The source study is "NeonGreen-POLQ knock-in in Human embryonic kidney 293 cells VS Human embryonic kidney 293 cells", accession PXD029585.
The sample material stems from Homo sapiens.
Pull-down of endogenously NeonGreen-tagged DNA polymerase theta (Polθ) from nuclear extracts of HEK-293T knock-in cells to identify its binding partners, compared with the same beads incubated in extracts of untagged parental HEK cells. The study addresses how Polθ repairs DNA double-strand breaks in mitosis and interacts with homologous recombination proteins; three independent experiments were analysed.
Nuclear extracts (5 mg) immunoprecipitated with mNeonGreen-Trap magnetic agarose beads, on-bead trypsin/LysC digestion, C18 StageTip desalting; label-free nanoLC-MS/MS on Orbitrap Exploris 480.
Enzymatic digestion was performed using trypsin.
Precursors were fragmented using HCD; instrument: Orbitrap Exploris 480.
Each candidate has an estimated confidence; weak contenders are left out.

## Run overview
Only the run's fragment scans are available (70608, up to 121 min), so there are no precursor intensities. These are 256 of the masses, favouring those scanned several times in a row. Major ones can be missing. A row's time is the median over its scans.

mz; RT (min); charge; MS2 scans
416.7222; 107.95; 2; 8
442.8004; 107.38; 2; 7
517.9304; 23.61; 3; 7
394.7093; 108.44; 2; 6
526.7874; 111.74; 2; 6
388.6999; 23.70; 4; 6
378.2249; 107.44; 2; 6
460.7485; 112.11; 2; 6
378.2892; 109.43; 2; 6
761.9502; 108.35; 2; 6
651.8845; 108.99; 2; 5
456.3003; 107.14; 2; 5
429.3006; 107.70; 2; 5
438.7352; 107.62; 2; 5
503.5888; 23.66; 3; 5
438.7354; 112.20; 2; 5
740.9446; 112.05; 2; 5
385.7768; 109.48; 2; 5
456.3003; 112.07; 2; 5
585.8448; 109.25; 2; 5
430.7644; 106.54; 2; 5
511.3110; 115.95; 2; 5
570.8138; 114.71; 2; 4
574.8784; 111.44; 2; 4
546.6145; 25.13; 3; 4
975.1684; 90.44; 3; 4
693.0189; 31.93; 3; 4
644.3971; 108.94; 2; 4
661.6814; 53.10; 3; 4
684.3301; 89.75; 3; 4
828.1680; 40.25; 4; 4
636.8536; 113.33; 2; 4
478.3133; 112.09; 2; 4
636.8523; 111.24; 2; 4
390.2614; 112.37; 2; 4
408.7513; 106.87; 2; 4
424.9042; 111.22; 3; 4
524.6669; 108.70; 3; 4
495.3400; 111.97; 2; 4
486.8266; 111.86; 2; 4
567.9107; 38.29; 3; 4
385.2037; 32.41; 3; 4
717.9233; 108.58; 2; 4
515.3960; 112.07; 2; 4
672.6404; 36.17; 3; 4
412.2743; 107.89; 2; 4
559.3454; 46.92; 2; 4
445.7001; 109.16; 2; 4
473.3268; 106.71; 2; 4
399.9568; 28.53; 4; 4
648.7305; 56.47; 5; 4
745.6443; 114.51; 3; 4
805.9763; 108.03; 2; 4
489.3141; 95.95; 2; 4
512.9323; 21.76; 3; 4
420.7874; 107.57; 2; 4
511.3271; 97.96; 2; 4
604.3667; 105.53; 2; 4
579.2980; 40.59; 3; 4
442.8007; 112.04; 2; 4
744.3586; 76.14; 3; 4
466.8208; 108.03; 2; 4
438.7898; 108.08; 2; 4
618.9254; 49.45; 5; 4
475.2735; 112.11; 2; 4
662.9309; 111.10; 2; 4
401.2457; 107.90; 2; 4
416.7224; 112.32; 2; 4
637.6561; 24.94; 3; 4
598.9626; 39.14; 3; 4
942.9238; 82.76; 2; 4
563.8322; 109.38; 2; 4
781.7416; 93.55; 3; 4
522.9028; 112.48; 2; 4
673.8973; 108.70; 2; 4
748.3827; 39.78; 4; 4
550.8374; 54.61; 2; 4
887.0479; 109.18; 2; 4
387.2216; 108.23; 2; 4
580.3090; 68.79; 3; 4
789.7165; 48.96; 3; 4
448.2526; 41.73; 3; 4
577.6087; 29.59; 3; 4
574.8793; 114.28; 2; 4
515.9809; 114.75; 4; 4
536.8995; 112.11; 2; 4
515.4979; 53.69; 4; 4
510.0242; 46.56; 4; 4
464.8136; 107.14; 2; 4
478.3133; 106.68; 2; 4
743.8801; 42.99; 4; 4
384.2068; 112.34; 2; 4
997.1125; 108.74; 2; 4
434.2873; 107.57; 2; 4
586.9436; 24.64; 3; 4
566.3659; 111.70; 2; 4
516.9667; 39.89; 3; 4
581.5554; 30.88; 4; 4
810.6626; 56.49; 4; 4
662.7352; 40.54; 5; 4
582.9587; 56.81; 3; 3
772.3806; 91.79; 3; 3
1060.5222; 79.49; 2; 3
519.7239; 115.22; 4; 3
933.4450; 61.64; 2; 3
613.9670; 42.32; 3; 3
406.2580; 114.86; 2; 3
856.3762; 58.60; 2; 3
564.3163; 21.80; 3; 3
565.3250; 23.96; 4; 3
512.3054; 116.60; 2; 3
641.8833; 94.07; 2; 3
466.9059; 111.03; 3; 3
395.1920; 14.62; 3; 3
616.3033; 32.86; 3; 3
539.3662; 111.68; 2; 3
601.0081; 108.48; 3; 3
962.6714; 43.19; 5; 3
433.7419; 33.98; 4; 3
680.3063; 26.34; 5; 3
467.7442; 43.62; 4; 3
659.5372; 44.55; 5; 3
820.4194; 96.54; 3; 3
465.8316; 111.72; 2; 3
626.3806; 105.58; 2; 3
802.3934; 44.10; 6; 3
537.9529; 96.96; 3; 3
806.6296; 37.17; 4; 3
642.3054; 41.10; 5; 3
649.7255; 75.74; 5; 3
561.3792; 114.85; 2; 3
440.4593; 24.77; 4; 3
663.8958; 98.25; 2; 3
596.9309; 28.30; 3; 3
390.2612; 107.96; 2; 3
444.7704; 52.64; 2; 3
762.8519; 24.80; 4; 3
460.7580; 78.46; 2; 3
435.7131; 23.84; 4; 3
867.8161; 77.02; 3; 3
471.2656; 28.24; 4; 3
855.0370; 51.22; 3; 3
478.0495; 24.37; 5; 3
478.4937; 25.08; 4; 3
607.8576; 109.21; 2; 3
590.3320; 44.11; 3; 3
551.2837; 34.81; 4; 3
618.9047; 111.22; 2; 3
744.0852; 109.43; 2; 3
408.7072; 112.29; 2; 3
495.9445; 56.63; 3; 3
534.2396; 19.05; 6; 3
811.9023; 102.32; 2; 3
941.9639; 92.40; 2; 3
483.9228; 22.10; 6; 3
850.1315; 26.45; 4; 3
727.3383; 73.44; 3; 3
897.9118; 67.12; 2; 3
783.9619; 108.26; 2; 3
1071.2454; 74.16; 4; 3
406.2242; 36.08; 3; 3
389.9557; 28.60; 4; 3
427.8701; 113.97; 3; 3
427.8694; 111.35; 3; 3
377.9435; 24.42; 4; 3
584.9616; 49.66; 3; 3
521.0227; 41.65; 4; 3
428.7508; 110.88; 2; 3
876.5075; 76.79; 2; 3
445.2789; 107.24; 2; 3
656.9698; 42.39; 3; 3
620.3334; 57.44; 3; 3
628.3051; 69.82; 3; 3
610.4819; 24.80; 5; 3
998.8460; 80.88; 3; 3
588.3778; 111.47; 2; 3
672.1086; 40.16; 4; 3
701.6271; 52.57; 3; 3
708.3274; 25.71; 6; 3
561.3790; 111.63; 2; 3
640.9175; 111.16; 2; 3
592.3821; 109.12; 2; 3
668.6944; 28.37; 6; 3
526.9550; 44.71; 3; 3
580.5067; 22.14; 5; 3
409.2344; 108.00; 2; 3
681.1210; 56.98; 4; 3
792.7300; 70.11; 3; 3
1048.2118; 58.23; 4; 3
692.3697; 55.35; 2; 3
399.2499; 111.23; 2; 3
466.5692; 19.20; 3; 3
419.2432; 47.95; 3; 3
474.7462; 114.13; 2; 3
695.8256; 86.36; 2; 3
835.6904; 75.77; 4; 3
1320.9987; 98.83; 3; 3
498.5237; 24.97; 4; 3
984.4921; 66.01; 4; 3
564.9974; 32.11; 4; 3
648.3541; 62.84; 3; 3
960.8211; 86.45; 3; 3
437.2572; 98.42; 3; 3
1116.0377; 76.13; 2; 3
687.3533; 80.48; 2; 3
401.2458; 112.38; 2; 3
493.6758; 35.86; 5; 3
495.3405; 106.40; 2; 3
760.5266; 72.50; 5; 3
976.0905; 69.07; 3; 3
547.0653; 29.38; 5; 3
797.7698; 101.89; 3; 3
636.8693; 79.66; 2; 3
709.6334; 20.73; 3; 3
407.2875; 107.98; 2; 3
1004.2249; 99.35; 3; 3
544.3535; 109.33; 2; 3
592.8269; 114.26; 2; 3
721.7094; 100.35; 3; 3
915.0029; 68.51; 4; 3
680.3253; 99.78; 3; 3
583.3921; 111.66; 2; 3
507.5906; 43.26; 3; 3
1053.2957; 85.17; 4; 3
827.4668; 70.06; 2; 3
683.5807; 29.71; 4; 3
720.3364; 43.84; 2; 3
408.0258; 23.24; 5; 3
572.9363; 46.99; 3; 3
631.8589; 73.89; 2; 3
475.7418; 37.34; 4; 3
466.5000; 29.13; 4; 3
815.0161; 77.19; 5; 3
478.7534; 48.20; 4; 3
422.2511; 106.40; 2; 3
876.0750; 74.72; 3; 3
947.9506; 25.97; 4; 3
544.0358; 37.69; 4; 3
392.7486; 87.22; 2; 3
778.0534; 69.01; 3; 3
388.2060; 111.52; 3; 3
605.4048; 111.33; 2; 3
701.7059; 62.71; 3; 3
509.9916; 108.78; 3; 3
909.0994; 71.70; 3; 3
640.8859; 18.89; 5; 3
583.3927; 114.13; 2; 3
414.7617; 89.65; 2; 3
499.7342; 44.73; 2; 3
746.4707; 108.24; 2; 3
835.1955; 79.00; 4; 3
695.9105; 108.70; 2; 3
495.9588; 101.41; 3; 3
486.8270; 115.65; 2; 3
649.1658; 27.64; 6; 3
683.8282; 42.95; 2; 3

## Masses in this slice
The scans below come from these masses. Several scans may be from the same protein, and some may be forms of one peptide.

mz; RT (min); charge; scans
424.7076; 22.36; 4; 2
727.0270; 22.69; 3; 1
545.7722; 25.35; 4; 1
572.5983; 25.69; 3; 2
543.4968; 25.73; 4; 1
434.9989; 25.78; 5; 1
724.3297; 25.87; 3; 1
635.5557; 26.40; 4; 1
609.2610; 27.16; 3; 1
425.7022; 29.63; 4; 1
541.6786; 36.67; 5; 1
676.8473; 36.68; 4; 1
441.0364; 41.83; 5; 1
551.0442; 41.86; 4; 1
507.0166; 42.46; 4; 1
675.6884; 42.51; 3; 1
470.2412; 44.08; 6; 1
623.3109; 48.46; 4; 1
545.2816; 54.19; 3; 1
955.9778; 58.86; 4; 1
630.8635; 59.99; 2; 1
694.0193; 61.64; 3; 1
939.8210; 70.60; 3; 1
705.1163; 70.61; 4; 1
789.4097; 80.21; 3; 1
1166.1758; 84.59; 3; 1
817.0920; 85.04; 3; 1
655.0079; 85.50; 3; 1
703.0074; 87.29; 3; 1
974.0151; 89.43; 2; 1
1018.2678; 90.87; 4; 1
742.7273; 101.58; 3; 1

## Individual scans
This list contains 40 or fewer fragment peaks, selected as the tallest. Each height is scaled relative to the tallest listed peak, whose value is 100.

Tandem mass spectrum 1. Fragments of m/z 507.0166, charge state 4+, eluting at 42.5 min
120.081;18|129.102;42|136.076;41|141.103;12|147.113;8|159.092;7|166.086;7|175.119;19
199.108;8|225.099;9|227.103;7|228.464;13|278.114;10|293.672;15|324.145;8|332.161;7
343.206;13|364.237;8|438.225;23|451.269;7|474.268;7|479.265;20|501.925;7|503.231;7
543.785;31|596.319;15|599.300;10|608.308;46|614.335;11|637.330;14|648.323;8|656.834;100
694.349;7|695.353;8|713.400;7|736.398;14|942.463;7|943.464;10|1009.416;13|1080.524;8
Annotation: 175.119 -> y1, 479.265 -> y8(2+), 543.785 -> y9(2+), 608.308 -> y10(2+), 656.834 -> y11(2+), 438.225 -> y11(3+), 364.237 -> b3, 451.269 -> b4, 614.335 -> b5, 713.400 -> b6, 599.300 -> y10-H2O(2+), 648.323 -> y11-NH3(2+), 596.319 -> b5-H2O, 199.108 -> internal PE-CO, 225.099 -> internal HS, 227.103 -> internal PE, 136.076 -> Y immonium
Assignment: ILHSYVPEEIRDGNQVR
Reliability: 0.99

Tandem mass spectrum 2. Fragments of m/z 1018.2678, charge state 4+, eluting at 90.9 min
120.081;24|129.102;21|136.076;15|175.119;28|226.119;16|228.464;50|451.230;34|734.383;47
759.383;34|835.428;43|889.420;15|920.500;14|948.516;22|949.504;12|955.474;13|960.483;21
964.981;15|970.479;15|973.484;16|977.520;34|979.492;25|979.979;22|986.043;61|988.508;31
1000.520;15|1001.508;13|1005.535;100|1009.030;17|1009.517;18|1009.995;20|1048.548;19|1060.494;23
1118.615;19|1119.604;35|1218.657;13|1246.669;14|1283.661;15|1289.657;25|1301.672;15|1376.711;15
Annotation: 175.119 -> y1, 734.383 -> y6, 835.428 -> y7, 948.516 -> y8, 1005.535 -> y9, 1118.615 -> y10, 1246.669 -> y11, 451.230 -> b4, 226.119 -> b4(2+), 759.383 -> b7, 1060.494 -> b10, 973.484 -> b18(2+), 988.508 -> y9-NH3, 964.981 -> b18-NH3(2+), 120.081 -> F immonium
Assignment: HAELPPNPCTPDTFKSPLNFSTVTVEQLGITPESFVR as its M+1 isotope
Reliability: 0.90

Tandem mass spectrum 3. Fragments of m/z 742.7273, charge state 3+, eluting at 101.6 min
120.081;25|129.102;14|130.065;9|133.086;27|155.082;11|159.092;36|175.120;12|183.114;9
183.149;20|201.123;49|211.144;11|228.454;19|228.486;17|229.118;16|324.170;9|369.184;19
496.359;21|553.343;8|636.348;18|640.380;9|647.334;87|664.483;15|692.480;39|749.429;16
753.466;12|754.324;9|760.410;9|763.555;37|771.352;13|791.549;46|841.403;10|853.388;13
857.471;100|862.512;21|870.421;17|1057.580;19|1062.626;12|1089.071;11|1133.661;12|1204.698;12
Annotation: 647.334 -> y6, 324.170 -> y6(2+), 760.410 -> y7, 857.471 -> y8, 1057.580 -> y10, 229.118 -> b2, 771.352 -> b7, 870.421 -> b8, 129.102 -> y1-H2O, 754.324 -> b7-NH3, 853.388 -> b8-NH3, 201.123 -> a2, 183.149 -> internal LP-CO, 211.144 -> internal LP, 159.092 -> W immonium
Assignment: DLENEGLVWISLPLPSTSQK
Reliability: 0.90
Likely co-fragmented peptide: RLLIPVVPGVDSLNSAMAASILLFEGKR, charge 4, m/z 742.43; its peaks: 175.120 -> y1, 496.359 -> b4, 636.348 -> y5, 692.480 -> b6, 749.429 -> y6, 791.549 -> b7, 862.512 -> y7, 1062.626 -> y9, 1133.661 -> y10, 1204.698 -> y11

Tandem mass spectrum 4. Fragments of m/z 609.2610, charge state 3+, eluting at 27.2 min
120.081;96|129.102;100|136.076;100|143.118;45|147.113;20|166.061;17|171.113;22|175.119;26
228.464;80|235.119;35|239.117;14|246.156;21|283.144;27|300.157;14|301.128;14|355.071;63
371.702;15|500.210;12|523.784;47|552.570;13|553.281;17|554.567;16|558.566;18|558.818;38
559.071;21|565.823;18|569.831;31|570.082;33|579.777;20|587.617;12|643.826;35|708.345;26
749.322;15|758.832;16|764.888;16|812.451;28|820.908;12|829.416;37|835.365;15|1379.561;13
Annotation: 175.119 -> y1, 749.322 -> b6, 120.081 -> F immonium, 136.076 -> Y immonium
Assignment: KHQCDHCERCFYTR
Reliability: 0.60

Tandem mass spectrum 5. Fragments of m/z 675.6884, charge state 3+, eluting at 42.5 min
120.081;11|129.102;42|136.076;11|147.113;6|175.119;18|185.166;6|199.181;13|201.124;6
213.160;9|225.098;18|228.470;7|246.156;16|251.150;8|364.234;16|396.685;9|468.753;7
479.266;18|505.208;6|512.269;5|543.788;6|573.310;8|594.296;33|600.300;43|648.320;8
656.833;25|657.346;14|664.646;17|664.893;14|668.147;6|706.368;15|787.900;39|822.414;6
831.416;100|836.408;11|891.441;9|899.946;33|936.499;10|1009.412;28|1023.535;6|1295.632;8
The same neutral mass as scan 1, at another charge and at about the same time. Recurring here: that scan's b3, y1, y8(2+), y9(2+) and y11(2+).
Annotation: 175.119 -> y1, 573.310 -> y5, 479.266 -> y8(2+), 543.788 -> y9(2+), 656.833 -> y11(2+), 706.368 -> y12(2+), 787.900 -> y13(2+), 831.416 -> y14(2+), 899.946 -> y15(2+), 600.300 -> y15(3+), 364.234 -> b3, 1295.632 -> y11-NH3, 648.320 -> y11-NH3(2+), 822.414 -> y14-H2O(2+), 199.181 -> a2, 225.098 -> internal HS, 251.150 -> internal LH, 136.076 -> Y immonium
Assignment: ILHSYVPEEIRDGNQVR
Reliability: 0.99

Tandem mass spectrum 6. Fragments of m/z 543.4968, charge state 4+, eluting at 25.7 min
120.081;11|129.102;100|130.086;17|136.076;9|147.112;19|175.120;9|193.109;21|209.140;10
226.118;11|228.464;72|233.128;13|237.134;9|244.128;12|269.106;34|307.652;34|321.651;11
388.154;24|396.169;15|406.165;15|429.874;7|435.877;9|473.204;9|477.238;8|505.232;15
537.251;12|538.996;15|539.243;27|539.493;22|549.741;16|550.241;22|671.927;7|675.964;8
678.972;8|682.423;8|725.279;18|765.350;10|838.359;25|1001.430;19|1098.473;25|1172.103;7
Annotation: 147.112 -> y1, 244.128 -> y2, 725.279 -> y6, 838.359 -> y7, 1001.430 -> y8, 1098.473 -> y9, 549.741 -> y9(2+), 765.350 -> y13(2+), 269.106 -> b2, 406.165 -> b3, 505.232 -> b4, 321.651 -> b5(2+), 473.204 -> b8(2+), 537.251 -> b9(2+), 129.102 -> y1-H2O, 130.086 -> y1-NH3, 226.118 -> y2-H2O, 388.154 -> b3-H2O, 477.238 -> a4, 538.996 -> p-H2O(4+), 539.243 -> p-NH3(4+), 209.140 -> internal HV-CO, 237.134 -> internal HV, 136.076 -> Y immonium, 539.493 -> p-NH3(4+) iso1
Assignment: HMHVHTSDKPYLCKM[Oxidation]CD[Dehydrated]K
Reliability: 0.90

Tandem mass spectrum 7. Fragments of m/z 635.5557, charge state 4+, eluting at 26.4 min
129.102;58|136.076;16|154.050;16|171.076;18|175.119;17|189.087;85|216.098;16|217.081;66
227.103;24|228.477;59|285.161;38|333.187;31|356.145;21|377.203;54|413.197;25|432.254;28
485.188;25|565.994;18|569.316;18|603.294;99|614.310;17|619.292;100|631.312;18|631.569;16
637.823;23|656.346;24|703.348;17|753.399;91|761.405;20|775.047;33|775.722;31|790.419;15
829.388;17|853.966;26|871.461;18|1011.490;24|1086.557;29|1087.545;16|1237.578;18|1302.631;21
Annotation: 175.119 -> y1, 333.187 -> y3, 432.254 -> y4, 569.316 -> y5, 285.161 -> y5(2+), 656.346 -> y6, 753.399 -> y7, 377.203 -> y7(2+), 1011.490 -> y9, 1237.578 -> y11, 619.292 -> y11(2+), 413.197 -> y11(3+), 703.348 -> y19(3+), 775.047 -> y21(3+), 217.081 -> b2, 1302.631 -> b12, 829.388 -> b15(2+), 189.087 -> a2, 216.098 -> internal SQ, 227.103 -> internal PE, 356.145 -> internal PEE, 485.188 -> internal PEEE
Assignment: SESQASRKEEGLPEEEPSHVTGR
Reliability: 0.99

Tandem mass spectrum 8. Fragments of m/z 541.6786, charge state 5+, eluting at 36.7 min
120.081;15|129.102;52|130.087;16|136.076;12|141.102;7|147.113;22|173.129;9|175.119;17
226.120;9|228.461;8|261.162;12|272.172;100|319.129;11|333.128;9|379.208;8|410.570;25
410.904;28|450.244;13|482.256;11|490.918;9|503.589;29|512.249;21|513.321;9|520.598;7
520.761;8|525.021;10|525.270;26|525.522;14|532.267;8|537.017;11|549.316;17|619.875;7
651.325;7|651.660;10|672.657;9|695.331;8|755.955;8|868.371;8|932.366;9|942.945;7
Annotation: 175.119 -> y1, 272.172 -> y2, 379.208 -> b3, 450.244 -> b4, 549.316 -> b5
Assignment: LQHAVPADDGTTRSPSIDSIQKDPR
Reliability: 0.60

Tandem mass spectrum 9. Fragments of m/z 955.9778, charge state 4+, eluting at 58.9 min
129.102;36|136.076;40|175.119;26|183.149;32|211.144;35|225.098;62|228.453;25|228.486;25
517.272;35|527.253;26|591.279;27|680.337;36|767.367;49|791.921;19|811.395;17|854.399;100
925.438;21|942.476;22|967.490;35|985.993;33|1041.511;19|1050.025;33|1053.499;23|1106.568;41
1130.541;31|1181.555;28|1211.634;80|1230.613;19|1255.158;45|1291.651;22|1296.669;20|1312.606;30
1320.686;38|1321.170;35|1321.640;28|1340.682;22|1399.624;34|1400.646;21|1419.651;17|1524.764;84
Annotation: 175.119 -> y1, 517.272 -> y5, 680.337 -> y6, 767.367 -> y7, 854.399 -> y8, 967.490 -> y9, 1130.541 -> y10, 1340.682 -> y12, 1524.764 -> y14, 942.476 -> y18(2+), 985.993 -> y19(2+), 1050.025 -> y20(2+), 1106.568 -> y21(2+), 1211.634 -> y23(2+), 1255.158 -> y24(2+), 1320.686 -> y25(2+), 225.098 -> b2, 811.395 -> b8, 925.438 -> b9, 1053.499 -> b10, 527.253 -> b10(2+), 1181.555 -> b11, 591.279 -> b11(2+), 1312.606 -> b12, 1399.624 -> b13, 1041.511 -> b20(2+), 183.149 -> internal PI-CO, 211.144 -> internal PI, 136.076 -> Y immonium
Assignment: SHPSLSTTNQQMSPIIQSGSSKPSPIYISSYSSPAR
Reliability: 0.99

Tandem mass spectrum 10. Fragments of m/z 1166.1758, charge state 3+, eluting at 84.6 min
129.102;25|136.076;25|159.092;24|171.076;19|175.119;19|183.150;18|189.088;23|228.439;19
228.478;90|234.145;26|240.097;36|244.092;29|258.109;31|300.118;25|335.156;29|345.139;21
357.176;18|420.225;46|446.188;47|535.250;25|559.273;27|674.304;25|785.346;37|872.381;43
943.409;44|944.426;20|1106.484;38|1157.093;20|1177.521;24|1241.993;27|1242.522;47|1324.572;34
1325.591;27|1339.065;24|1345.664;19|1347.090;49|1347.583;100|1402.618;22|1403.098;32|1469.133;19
Annotation: 234.145 -> y2, 420.225 -> y3, 535.250 -> y4, 785.346 -> y6, 872.381 -> y7, 943.409 -> y8, 1106.484 -> y9, 1177.521 -> y10, 1324.572 -> y11, 189.088 -> b2, 446.188 -> b4, 559.273 -> b5, 674.304 -> b6, 129.102 -> y1-H2O, 1403.098 -> y25-H2O(2+), 171.076 -> b2-H2O, 300.118 -> b3-H2O, 1347.583 -> b25-H2O(2+), 240.097 -> internal EQ-H2O, 244.092 -> internal DQ, 258.109 -> internal EQ, 345.139 -> internal SEQ, 357.176 -> internal QLD, 136.076 -> Y immonium, 159.092 -> W immonium
Assignment: TSEQLDQPISACCFNHNGNIFAYASSYDWSK
Reliability: 0.90

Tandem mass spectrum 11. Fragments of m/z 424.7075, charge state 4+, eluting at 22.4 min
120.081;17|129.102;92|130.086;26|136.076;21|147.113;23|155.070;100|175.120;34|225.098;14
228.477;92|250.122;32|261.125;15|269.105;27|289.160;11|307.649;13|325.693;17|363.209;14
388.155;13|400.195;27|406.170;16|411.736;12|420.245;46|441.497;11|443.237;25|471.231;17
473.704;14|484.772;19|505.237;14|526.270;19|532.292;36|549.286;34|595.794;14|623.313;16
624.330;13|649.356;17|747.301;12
Annotation: 147.113 -> y1, 250.122 -> y2, 363.209 -> y3, 526.270 -> y4, 623.313 -> y5, 269.105 -> b2, 406.170 -> b3, 505.237 -> b4, 129.102 -> y1-H2O, 130.086 -> y1-NH3, 388.155 -> b3-H2O, 136.076 -> Y immonium
Assignment: HMHVHTSDKPYLCK
Reliability: 0.50
Alternative assignments: HMHVHTSDKPYICK, probability 0.50

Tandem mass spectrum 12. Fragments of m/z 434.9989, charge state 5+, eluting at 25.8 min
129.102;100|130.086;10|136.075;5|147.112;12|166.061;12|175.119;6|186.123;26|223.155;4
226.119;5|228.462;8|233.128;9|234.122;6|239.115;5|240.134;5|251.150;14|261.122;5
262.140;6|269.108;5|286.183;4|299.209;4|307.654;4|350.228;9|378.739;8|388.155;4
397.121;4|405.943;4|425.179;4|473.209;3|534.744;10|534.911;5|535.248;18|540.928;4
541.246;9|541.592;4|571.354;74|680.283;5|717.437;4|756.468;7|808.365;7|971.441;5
Annotation: no ion series assigned
Assignment: unassigned

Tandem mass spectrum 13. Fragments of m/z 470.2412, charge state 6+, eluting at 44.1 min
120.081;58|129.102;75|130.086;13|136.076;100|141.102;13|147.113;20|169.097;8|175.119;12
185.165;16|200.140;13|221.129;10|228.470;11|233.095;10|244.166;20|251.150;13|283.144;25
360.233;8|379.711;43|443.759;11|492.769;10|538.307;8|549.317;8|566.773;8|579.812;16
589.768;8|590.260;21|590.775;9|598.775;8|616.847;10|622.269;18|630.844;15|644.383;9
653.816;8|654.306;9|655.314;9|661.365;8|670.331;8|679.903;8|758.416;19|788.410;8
Annotation: no ion series assigned
Assignment: unknown

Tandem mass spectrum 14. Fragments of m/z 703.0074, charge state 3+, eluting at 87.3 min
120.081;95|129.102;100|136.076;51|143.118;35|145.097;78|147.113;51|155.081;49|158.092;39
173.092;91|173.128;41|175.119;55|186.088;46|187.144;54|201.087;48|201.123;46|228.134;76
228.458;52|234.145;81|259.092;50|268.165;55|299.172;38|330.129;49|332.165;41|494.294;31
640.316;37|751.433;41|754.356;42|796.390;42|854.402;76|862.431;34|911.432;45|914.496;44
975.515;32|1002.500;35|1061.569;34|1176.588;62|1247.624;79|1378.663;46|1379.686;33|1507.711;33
Annotation: 147.113 -> y1, 234.145 -> y2, 494.294 -> y4, 751.433 -> y6, 914.496 -> y7, 1061.569 -> y8, 1176.588 -> y9, 1247.624 -> y10, 1378.663 -> y11, 1507.711 -> y12, 754.356 -> y12(2+), 854.402 -> y14(2+), 911.432 -> y15(2+), 173.092 -> b2, 129.102 -> y1-H2O, 155.081 -> b2-H2O, 268.165 -> b3-H2O, 145.097 -> a2, 158.092 -> internal NA-CO, 173.128 -> internal LS-CO, 186.088 -> internal NA, 201.087 -> internal AE, 201.123 -> internal LS, 228.134 -> internal LN, 259.092 -> internal EE, 299.172 -> internal LNA, 330.129 -> internal AEE, 120.081 -> F immonium, 136.076 -> Y immonium
Assignment: ATLNAEEMADFYKEFLSK
Reliability: 0.99

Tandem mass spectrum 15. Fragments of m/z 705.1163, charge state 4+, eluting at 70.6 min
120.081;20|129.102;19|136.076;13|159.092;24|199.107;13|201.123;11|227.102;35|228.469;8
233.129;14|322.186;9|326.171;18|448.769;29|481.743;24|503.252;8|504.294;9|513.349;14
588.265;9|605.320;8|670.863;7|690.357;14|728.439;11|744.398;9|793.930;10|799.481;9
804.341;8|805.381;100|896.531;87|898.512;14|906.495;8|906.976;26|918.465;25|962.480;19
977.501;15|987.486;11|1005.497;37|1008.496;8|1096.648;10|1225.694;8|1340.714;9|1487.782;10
Annotation: 513.349 -> y4, 728.439 -> y6, 799.481 -> y7, 896.531 -> y8, 448.769 -> y8(2+), 1096.648 -> y10, 1225.694 -> y11, 1340.714 -> y12, 670.863 -> y12(2+), 1487.782 -> y13, 744.398 -> y13(2+), 793.930 -> y14(2+), 906.976 -> y16(2+), 504.294 -> b4, 690.357 -> b6, 805.381 -> b7, 918.465 -> b8, 1005.497 -> b9, 503.252 -> b9(2+), 129.102 -> y1-H2O, 120.081 -> b2-NH3(2+), 987.486 -> b9-H2O, 977.501 -> a9, 199.107 -> internal TP, 201.123 -> internal VT, 227.102 -> internal PE, 326.171 -> internal PEV, 588.265 -> internal PEVFD
Assignment: RVTFGEDLSPEVFDESLPANTPLRK
Reliability: 0.99

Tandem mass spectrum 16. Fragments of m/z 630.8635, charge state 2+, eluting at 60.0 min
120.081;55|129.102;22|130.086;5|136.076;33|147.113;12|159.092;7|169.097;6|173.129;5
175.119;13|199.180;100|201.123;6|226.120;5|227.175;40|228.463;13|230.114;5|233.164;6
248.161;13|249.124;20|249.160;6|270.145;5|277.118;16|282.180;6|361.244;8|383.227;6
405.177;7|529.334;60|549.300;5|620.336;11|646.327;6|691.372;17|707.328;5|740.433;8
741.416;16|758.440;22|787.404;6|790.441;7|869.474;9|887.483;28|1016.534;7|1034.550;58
Annotation: 147.113 -> y1, 248.161 -> y2, 361.244 -> y3, 529.334 -> y5, 758.440 -> y7, 887.483 -> y8, 1034.550 -> y9, 227.175 -> b2, 129.102 -> y1-H2O, 130.086 -> y1-NH3, 740.433 -> y7-H2O, 741.416 -> y7-NH3, 869.474 -> y8-H2O, 1016.534 -> y9-H2O, 199.180 -> a2, 169.097 -> internal PA, 230.114 -> internal QT, 249.124 -> internal FE-CO, 270.145 -> internal TPA, 277.118 -> internal FE, 282.180 -> internal PAL, 383.227 -> internal TPAL, 405.177 -> internal FEQ, 120.081 -> F immonium
Assignment: LIFEQTPALTK
Reliability: 0.99
Likely co-fragmented peptide: IYSNSLPPSAAVAASSSLR, charge 3, m/z 631.00; its peaks: 175.119 -> y1, 549.300 -> y5, 620.336 -> y6, 691.372 -> y7, 790.441 -> y8

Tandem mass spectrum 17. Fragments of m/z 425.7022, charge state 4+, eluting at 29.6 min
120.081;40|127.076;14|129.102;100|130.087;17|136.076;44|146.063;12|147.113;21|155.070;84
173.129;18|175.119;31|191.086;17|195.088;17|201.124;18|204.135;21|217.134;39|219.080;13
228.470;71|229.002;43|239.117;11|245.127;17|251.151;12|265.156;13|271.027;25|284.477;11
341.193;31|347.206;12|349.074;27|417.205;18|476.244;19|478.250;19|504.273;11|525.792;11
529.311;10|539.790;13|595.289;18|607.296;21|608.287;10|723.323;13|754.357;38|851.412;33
Annotation: 147.113 -> y1, 204.135 -> y2, 341.193 -> y3, 478.250 -> y4, 607.296 -> y5, 754.357 -> y6, 851.412 -> y7, 284.477 -> y7(3+), 219.080 -> b2, 129.102 -> y1-H2O, 130.087 -> y1-NH3, 417.205 -> y7-H2O(2+), 191.086 -> a2, 120.081 -> F immonium
Assignment: MSTSQNSIPFEHHGK
Reliability: 0.99

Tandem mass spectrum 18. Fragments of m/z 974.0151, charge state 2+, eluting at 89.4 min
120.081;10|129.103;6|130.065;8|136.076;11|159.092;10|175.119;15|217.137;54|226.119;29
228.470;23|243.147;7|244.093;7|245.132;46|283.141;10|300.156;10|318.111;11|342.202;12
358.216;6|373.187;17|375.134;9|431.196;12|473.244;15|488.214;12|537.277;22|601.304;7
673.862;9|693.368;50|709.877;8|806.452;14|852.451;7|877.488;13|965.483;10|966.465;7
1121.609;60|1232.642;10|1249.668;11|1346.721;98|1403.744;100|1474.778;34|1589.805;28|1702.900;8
Annotation: 175.119 -> y1, 537.277 -> y5, 693.368 -> y7, 806.452 -> y8, 877.488 -> y9, 1121.609 -> y11, 1249.668 -> y12, 1346.721 -> y13, 673.862 -> y13(2+), 1403.744 -> y14, 1474.778 -> y15, 1589.805 -> y16, 1702.900 -> y17, 245.132 -> b2, 358.216 -> b3, 473.244 -> b4, 601.304 -> b6, 1232.642 -> y12-NH3, 217.137 -> a2, 226.119 -> internal PQ, 244.093 -> internal DAG, 283.141 -> internal GPQ, 300.156 -> internal LDA, 342.202 -> internal LLD, 373.187 -> internal PQF, 120.081 -> F immonium
Assignment: MLLDAGPQFPAIGVGSFAR
Reliability: 0.98

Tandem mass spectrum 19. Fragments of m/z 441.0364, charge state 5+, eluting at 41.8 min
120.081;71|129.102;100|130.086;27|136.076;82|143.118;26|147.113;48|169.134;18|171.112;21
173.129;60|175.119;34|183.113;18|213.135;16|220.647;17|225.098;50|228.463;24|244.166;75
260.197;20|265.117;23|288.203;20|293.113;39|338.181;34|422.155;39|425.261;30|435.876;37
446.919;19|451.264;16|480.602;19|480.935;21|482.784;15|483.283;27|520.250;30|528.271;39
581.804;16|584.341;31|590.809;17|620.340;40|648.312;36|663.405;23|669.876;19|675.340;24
Annotation: 147.113 -> y1, 260.197 -> y2, 620.340 -> y11(2+), 669.876 -> y12(2+), 446.919 -> y12(3+), 480.602 -> y13(3+), 293.113 -> b2, 422.155 -> b3, 129.102 -> y1-H2O, 130.086 -> y1-NH3, 265.117 -> a2, 136.076 -> Y immonium, 480.935 -> y13(3+) iso1
Assignment: YEELQVTVGRHGDSLKEIK
Reliability: 0.90
Likely co-fragmented peptide: SRFEQFCHLR, charge 3, m/z 441.55; its peaks: 175.119 -> y1, 288.203 -> y2, 425.261 -> y3, 520.250 -> b4, 528.271 -> y4, 648.312 -> b5, 675.340 -> y5

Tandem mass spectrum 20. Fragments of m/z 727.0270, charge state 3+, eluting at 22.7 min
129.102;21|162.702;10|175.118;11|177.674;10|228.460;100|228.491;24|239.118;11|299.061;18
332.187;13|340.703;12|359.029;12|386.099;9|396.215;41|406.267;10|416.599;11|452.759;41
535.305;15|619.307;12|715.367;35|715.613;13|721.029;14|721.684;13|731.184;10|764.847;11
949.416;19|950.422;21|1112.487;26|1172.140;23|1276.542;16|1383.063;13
Annotation: 619.307 -> y5, 949.416 -> y8, 1112.487 -> y9, 535.305 -> b4, 332.187 -> b5(2+), 396.215 -> b6(2+), 452.759 -> b7(2+), 129.102 -> y1-H2O, 721.029 -> p-H2O(3+), 950.422 -> y8 iso1
Assignment: RLQHQQLYYSQDDSNRK
Reliability: 0.90

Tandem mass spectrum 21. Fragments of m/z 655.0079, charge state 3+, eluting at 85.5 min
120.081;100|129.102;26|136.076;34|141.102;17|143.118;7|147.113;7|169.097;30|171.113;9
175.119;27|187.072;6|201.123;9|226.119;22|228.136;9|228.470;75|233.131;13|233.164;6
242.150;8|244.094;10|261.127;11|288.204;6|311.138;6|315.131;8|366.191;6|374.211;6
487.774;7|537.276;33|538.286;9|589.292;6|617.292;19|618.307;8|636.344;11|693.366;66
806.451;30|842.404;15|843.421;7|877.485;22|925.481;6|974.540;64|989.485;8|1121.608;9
Compared with scan 18, the neutral mass is about 15.99 Da heavier. Recurring here: scan 18's y1, y5, y7, y8, y9 and y11. Shifted by that mass: scan 18's b3 to 374.211, b6 to 617.292.
Annotation: 175.119 -> y1, 537.276 -> y5, 636.344 -> y6, 693.366 -> y7, 806.451 -> y8, 877.485 -> y9, 974.540 -> y10, 487.774 -> y10(2+), 1121.608 -> y11, 261.127 -> b2, 374.211 -> b3, 617.292 -> b6, 842.404 -> b8, 925.481 -> b9-CH4SO, 233.131 -> a2, 141.102 -> internal PA-CO, 143.118 -> internal IG-CO, 169.097 -> internal PA, 171.113 -> internal IG, 187.072 -> internal DA, 226.119 -> internal PQ, 242.150 -> internal AIG, 244.094 -> internal DAG, 120.081 -> F immonium
Assignment: M[Oxidation]LLDAGPQFPAIGVGSFAR
Reliability: 0.99

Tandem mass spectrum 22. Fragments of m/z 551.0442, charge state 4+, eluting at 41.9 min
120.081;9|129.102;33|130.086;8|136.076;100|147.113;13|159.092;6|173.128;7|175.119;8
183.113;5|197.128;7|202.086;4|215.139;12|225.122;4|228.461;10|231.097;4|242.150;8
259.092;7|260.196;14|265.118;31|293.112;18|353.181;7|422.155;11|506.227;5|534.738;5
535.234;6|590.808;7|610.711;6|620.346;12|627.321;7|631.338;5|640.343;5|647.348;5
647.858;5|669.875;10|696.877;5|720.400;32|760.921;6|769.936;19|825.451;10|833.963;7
The same neutral mass as scan 19, at another charge and at about the same time. Shared peaks include scan 19's b2, b3, y1, y2, y11(2+) and y12(2+).
Annotation: 147.113 -> y1, 260.196 -> y2, 620.346 -> y11(2+), 669.875 -> y12(2+), 720.400 -> y13(2+), 769.936 -> y14(2+), 833.963 -> y15(2+), 293.112 -> b2, 422.155 -> b3, 535.234 -> b4, 129.102 -> y1-H2O, 130.086 -> y1-NH3, 825.451 -> y15-NH3(2+), 265.118 -> a2, 231.097 -> internal EE-CO, 242.150 -> internal LQ, 259.092 -> internal EE, 136.076 -> Y immonium
Assignment: YEELQVTVGRHGDSLKEIK
Reliability: 0.99

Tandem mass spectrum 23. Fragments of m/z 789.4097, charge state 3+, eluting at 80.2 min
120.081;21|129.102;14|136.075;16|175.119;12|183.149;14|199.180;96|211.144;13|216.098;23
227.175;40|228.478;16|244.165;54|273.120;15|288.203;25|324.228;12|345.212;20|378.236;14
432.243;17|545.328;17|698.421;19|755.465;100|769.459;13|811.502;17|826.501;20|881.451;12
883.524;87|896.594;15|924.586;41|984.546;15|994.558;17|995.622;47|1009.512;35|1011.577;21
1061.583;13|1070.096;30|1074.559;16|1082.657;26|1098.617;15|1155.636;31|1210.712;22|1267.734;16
Annotation: 175.119 -> y1, 288.203 -> y2, 881.451 -> y7, 1009.512 -> y9, 1074.559 -> b10, 120.081 -> F immonium
Assignment: NPVHVIGVEEPSVGASMLFDIR
Reliability: 0.60
Likely co-fragmented peptide: LLSLDRLLASQGSQGAPLLSTPK, charge 3, m/z 789.12; its peaks: 227.175 -> b2, 244.165 -> y2, 345.212 -> y3, 432.243 -> y4, 545.328 -> y5, 698.421 -> b6, 755.465 -> y7, 811.502 -> b7, 826.501 -> y8, 883.524 -> y9, 924.586 -> b8, 995.622 -> b9, 1011.577 -> y10, 1082.657 -> b10, 1098.617 -> y11, 1155.636 -> y12, 1210.712 -> b11, 1267.734 -> b12

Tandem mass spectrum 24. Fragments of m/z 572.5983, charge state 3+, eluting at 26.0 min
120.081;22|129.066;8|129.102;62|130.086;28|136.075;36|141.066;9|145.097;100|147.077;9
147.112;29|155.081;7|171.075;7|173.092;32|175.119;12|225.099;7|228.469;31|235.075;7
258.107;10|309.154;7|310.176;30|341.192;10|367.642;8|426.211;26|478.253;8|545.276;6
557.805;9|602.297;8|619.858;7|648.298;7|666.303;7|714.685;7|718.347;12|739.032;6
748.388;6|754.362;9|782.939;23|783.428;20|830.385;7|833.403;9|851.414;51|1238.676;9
Compared with scan 17, this peptide measures about 15.99 Da heavier. The peaks in common include scan 17's y1, y3, y4, y6 and y7. Moved by the same mass: scan 17's b2 to 235.075.
Annotation: 147.112 -> y1, 341.192 -> y3, 478.253 -> y4, 754.362 -> y6, 851.414 -> y7, 426.211 -> y7(2+), 235.075 -> b2, 129.102 -> y1-H2O, 130.086 -> y1-NH3, 833.403 -> y7-H2O, 171.075 -> b2-CH4SO, 120.081 -> F immonium
Assignment: M[Oxidation]STSQNSIPFEHHGK
Reliability: 0.90

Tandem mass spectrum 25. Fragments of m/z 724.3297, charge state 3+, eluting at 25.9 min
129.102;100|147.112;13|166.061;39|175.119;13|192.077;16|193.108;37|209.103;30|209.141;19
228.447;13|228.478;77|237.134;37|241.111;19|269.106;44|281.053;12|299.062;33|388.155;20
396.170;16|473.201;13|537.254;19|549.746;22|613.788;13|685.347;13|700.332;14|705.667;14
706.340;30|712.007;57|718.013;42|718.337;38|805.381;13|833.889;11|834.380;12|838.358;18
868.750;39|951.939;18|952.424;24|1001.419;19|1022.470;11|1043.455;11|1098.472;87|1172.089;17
Annotation: 147.112 -> y1, 838.358 -> y7, 1001.419 -> y8, 1098.472 -> y9, 549.746 -> y9(2+), 613.788 -> y10(2+), 951.939 -> y16(2+), 269.106 -> b2, 473.201 -> b8(2+), 537.254 -> b9(2+), 129.102 -> y1-H2O, 388.155 -> b3-H2O, 241.111 -> a2
Assignment: HMHVHTSDKPYLCKM[Oxidation]CD[Dehydrated]K
Reliability: 0.35

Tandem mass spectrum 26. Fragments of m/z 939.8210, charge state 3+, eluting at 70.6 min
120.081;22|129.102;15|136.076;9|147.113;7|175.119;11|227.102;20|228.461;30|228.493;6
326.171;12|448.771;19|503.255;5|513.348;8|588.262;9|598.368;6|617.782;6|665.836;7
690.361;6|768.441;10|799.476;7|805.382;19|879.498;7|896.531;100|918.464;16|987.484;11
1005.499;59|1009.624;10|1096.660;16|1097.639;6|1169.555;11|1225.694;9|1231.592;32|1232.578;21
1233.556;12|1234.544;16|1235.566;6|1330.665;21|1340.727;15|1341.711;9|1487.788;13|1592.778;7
The same neutral mass as scan 15, at another charge and at about the same time. The peaks in common include scan 15's y4, y7, y8, y8(2+), y10, y11, y12 and y13.
Annotation: 147.113 -> y1, 513.348 -> y4, 799.476 -> y7, 896.531 -> y8, 448.771 -> y8(2+), 1009.624 -> y9, 1096.660 -> y10, 1225.694 -> y11, 1340.727 -> y12, 1487.788 -> y13, 690.361 -> b6, 805.382 -> b7, 918.464 -> b8, 1005.499 -> b9, 503.255 -> b9(2+), 1231.592 -> b11, 1330.665 -> b12, 665.836 -> b12(2+), 1592.778 -> b14, 129.102 -> y1-H2O, 879.498 -> y8-NH3, 120.081 -> b2-NH3(2+), 987.484 -> b9-H2O, 227.102 -> internal PE, 326.171 -> internal PEV
Assignment: RVTFGEDLSPEVFDESLPANTPLRK
Reliability: 0.99

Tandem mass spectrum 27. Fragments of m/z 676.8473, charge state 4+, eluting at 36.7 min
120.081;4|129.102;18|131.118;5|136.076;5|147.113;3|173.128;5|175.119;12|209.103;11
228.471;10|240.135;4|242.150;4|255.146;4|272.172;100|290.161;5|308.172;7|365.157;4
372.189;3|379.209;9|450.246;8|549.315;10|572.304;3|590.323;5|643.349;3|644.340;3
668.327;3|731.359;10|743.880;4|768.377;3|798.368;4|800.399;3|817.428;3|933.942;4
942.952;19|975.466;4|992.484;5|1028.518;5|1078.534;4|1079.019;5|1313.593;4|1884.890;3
Annotation: 175.119 -> y1, 272.172 -> y2, 643.349 -> y5, 1078.534 -> y20(2+), 242.150 -> b2, 379.209 -> b3, 450.246 -> b4, 549.315 -> b5, 255.146 -> y2-NH3, 209.103 -> internal HA, 308.172 -> internal HAV, 372.189 -> internal QKD
Assignment: LQHAVPADDGTTRSPSIDSIQKDPR
Reliability: 0.90

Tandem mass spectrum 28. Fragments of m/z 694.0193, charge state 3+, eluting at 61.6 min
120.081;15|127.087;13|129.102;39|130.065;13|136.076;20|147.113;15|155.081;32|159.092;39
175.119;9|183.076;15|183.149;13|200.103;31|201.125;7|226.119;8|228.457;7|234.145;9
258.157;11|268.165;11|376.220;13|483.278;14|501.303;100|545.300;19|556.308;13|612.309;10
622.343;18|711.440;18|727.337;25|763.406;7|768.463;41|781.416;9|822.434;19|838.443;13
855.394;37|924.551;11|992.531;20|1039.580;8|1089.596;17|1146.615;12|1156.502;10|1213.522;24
Annotation: 147.113 -> y1, 234.145 -> y2, 501.303 -> y5, 711.440 -> y7, 768.463 -> y8, 924.551 -> y10, 1039.580 -> y11, 258.157 -> b2, 612.309 -> b5, 727.337 -> b6, 855.394 -> b7, 1156.502 -> b9, 1213.522 -> b10, 129.102 -> y1-H2O, 376.220 -> y8-NH3(2+), 127.087 -> internal GP-CO, 155.081 -> internal GP, 201.125 -> internal LS, 226.119 -> internal PQ, 268.165 -> internal GPI, 159.092 -> W immonium
Assignment: RTPQEDQWDGVGPIPGLSK
Reliability: 0.99
Likely co-fragmented peptide: AQLKDPQGPGPGLEAFVSAAK, charge 3, m/z 694.37; its peaks: 200.103 -> b2, 556.308 -> b5, 781.416 -> b7, 822.434 -> y8, 838.443 -> b8, 1089.596 -> y11, 1146.615 -> y12

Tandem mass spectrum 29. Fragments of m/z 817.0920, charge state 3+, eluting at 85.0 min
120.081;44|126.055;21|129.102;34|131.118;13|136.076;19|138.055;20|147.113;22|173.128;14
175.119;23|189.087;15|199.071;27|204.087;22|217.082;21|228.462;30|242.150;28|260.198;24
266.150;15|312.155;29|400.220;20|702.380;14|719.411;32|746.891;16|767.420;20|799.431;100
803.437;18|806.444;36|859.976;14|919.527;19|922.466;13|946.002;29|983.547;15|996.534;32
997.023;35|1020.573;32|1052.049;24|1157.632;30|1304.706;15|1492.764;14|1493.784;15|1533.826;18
Annotation: 147.113 -> y1, 260.198 -> y2, 719.411 -> y6, 806.444 -> y7, 919.527 -> y8, 1020.573 -> y9, 1157.632 -> y10, 1304.706 -> y11, 1492.764 -> y13, 746.891 -> y13(2+), 803.437 -> y14(2+), 859.976 -> y15(2+), 946.002 -> y17(2+), 996.534 -> y18(2+), 217.082 -> b2, 129.102 -> y1-H2O, 702.380 -> y6-NH3, 1052.049 -> y19-NH3(2+), 199.071 -> b2-H2O, 312.155 -> b3-H2O, 189.087 -> a2, 242.150 -> internal LQ, 400.220 -> internal LQTG, 120.081 -> F immonium
Assignment: ESLQTGDLLSTFHTISPSFQLK
Reliability: 0.99

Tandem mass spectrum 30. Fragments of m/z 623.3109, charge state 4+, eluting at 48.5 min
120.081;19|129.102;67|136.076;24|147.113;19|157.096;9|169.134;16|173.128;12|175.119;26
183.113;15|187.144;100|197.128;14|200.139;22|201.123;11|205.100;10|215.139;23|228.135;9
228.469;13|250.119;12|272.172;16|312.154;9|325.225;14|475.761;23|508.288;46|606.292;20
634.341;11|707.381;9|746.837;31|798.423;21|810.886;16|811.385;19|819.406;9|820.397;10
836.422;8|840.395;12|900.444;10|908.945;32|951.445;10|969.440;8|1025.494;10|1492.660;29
Annotation: 175.119 -> y1, 707.381 -> y5, 836.422 -> y6, 951.445 -> y7, 1492.660 -> y12, 746.837 -> y12(2+), 810.886 -> y13(2+), 908.945 -> y15(2+), 606.292 -> y15(3+), 215.139 -> b2, 819.406 -> y6-NH3, 900.444 -> y15-NH3(2+), 197.128 -> b2-H2O, 187.144 -> a2, 173.128 -> internal VT-CO, 183.113 -> internal VT-H2O, 200.139 -> internal QV-CO, 201.123 -> internal VT, 228.135 -> internal QV, 325.225 -> internal PVK, 120.081 -> F immonium, 811.385 -> y13(2+) iso1
Assignment: TLQVTMPVKPTNDNDEFEKQR
Reliability: 0.90

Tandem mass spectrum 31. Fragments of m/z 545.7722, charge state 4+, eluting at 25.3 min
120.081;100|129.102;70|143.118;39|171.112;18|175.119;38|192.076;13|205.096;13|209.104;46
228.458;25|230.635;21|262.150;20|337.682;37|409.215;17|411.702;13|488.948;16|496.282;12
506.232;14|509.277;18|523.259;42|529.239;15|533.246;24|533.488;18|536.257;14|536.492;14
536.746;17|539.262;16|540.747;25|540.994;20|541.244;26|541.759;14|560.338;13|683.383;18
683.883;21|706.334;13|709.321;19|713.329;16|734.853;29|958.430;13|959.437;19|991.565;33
Annotation: 175.119 -> y1, 713.329 -> b6, 120.081 -> F immonium
Assignment: ADNRQQHSFIGSTNNHVVR
Reliability: 0.60

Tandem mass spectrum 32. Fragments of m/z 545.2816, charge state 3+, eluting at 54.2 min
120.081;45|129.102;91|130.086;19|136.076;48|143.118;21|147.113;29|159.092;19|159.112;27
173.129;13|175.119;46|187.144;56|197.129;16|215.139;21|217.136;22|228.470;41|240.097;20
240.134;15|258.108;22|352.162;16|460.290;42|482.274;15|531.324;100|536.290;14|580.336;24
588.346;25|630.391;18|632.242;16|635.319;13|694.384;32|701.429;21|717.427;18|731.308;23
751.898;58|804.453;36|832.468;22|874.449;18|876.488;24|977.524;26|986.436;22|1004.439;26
Annotation: 175.119 -> y1, 460.290 -> y4, 531.324 -> y5, 630.391 -> y6, 717.427 -> y7, 804.453 -> y8, 694.384 -> y13(2+), 751.898 -> y14(2+), 632.242 -> b5, 731.308 -> b6, 1004.439 -> b9, 986.436 -> b9-H2O
Assignment: MDNDRVVSSVATALR
Reliability: 0.99

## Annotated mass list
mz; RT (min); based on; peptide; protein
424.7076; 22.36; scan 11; HMHVHTSDKPYLCK (I or L uncertain); ZIC2 (or a close relative)
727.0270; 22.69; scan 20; RLQHQQLYYSQDDSNRK; PKP4
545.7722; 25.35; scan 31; ADNRQQHSFIGSTNNHVVR (uncertain); PKP4, if the peptide is right
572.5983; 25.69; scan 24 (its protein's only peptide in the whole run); M[Oxidation]STSQNSIPFEHHGK; CSNK1D (rests on one peptide)
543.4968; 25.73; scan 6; HMHVHTSDKPYLCKM[Oxidation]CD[Dehydrated]K; ZIC2 (or a close relative)
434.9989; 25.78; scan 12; unknown; -
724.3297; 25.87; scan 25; HMHVHTSDKPYLCKM[Oxidation]CD[Dehydrated]K (only a guess); ZIC2 (or a close relative), if the peptide is right
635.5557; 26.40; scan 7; SESQASRKEEGLPEEEPSHVTGR; ZNF8
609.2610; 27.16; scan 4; KHQCDHCERCFYTR (uncertain); PLAGL1, if the peptide is right
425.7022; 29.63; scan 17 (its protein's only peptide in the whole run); MSTSQNSIPFEHHGK; CSNK1D (rests on one peptide)
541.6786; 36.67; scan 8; LQHAVPADDGTTRSPSIDSIQKDPR (uncertain); PKP4, if the peptide is right
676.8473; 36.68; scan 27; LQHAVPADDGTTRSPSIDSIQKDPR; PKP4
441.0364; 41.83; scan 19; YEELQVTVGRHGDSLKEIK; KRT2 (or a close relative), a contaminant
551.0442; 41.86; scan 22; YEELQVTVGRHGDSLKEIK; KRT2 (or a close relative), a contaminant
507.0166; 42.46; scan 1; ILHSYVPEEIRDGNQVR; NSUN4
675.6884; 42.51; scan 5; ILHSYVPEEIRDGNQVR; NSUN4
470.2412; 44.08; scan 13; unknown; -
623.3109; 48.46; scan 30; TLQVTMPVKPTNDNDEFEKQR; TDRD3
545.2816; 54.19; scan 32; MDNDRVVSSVATALR; PKP4
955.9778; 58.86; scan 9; SHPSLSTTNQQMSPIIQSGSSKPSPIYISSYSSPAR; a variant or close relative of PKP4
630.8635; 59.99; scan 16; LIFEQTPALTK; ZNF8
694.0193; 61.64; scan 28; RTPQEDQWDGVGPIPGLSK; PKP4
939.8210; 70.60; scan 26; RVTFGEDLSPEVFDESLPANTPLRK; CDCA2
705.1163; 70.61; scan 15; RVTFGEDLSPEVFDESLPANTPLRK; CDCA2
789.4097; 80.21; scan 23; NPVHVIGVEEPSVGASMLFDIR (uncertain); ZNF8, if the peptide is right
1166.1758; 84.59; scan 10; TSEQLDQPISACCFNHNGNIFAYASSYDWSK; RAE1
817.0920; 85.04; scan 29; ESLQTGDLLSTFHTISPSFQLK; PLAGL1
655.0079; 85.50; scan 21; M[Oxidation]LLDAGPQFPAIGVGSFAR; ZIC2
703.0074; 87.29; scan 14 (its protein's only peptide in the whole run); ATLNAEEMADFYKEFLSK; COA8 (rests on one peptide)
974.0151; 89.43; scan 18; MLLDAGPQFPAIGVGSFAR; ZIC2
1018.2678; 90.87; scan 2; HAELPPNPCTPDTFKSPLNFSTVTVEQLGITPESFVR as its M+1 isotope; CDCA2
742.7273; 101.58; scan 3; DLENEGLVWISLPLPSTSQK; CDCA2

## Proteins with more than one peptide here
- Scans 2, 3, 15 and 26: 3 peptides of Cell division cycle-associated protein 2 (CDCA2, Q69YH5). These scans cover residues 38-74, 392-416 and 899-918 of its 1023 residues.
- Scans 6, 11, 18 and 21: 3 peptides of Zinc finger protein ZIC 2 (ZIC2, O95409). These scans cover residues 1-19 and 383-400 of its 532 residues. 2 of the peptides could also come from a close relative. Scan 25 may belong here too.
- Scans 7 and 16: 2 peptides of Zinc finger protein 8 (ZNF8, P17098). These scans cover residues 102-124 and 431-441 of its 575 residues. Scan 23 may belong here too.
- Scans 9, 20, 27, 28 and 32: 5 peptides of Plakophilin-4 (PKP4, Q99569) or of its close relatives. Scans 8 and 31 may belong here too.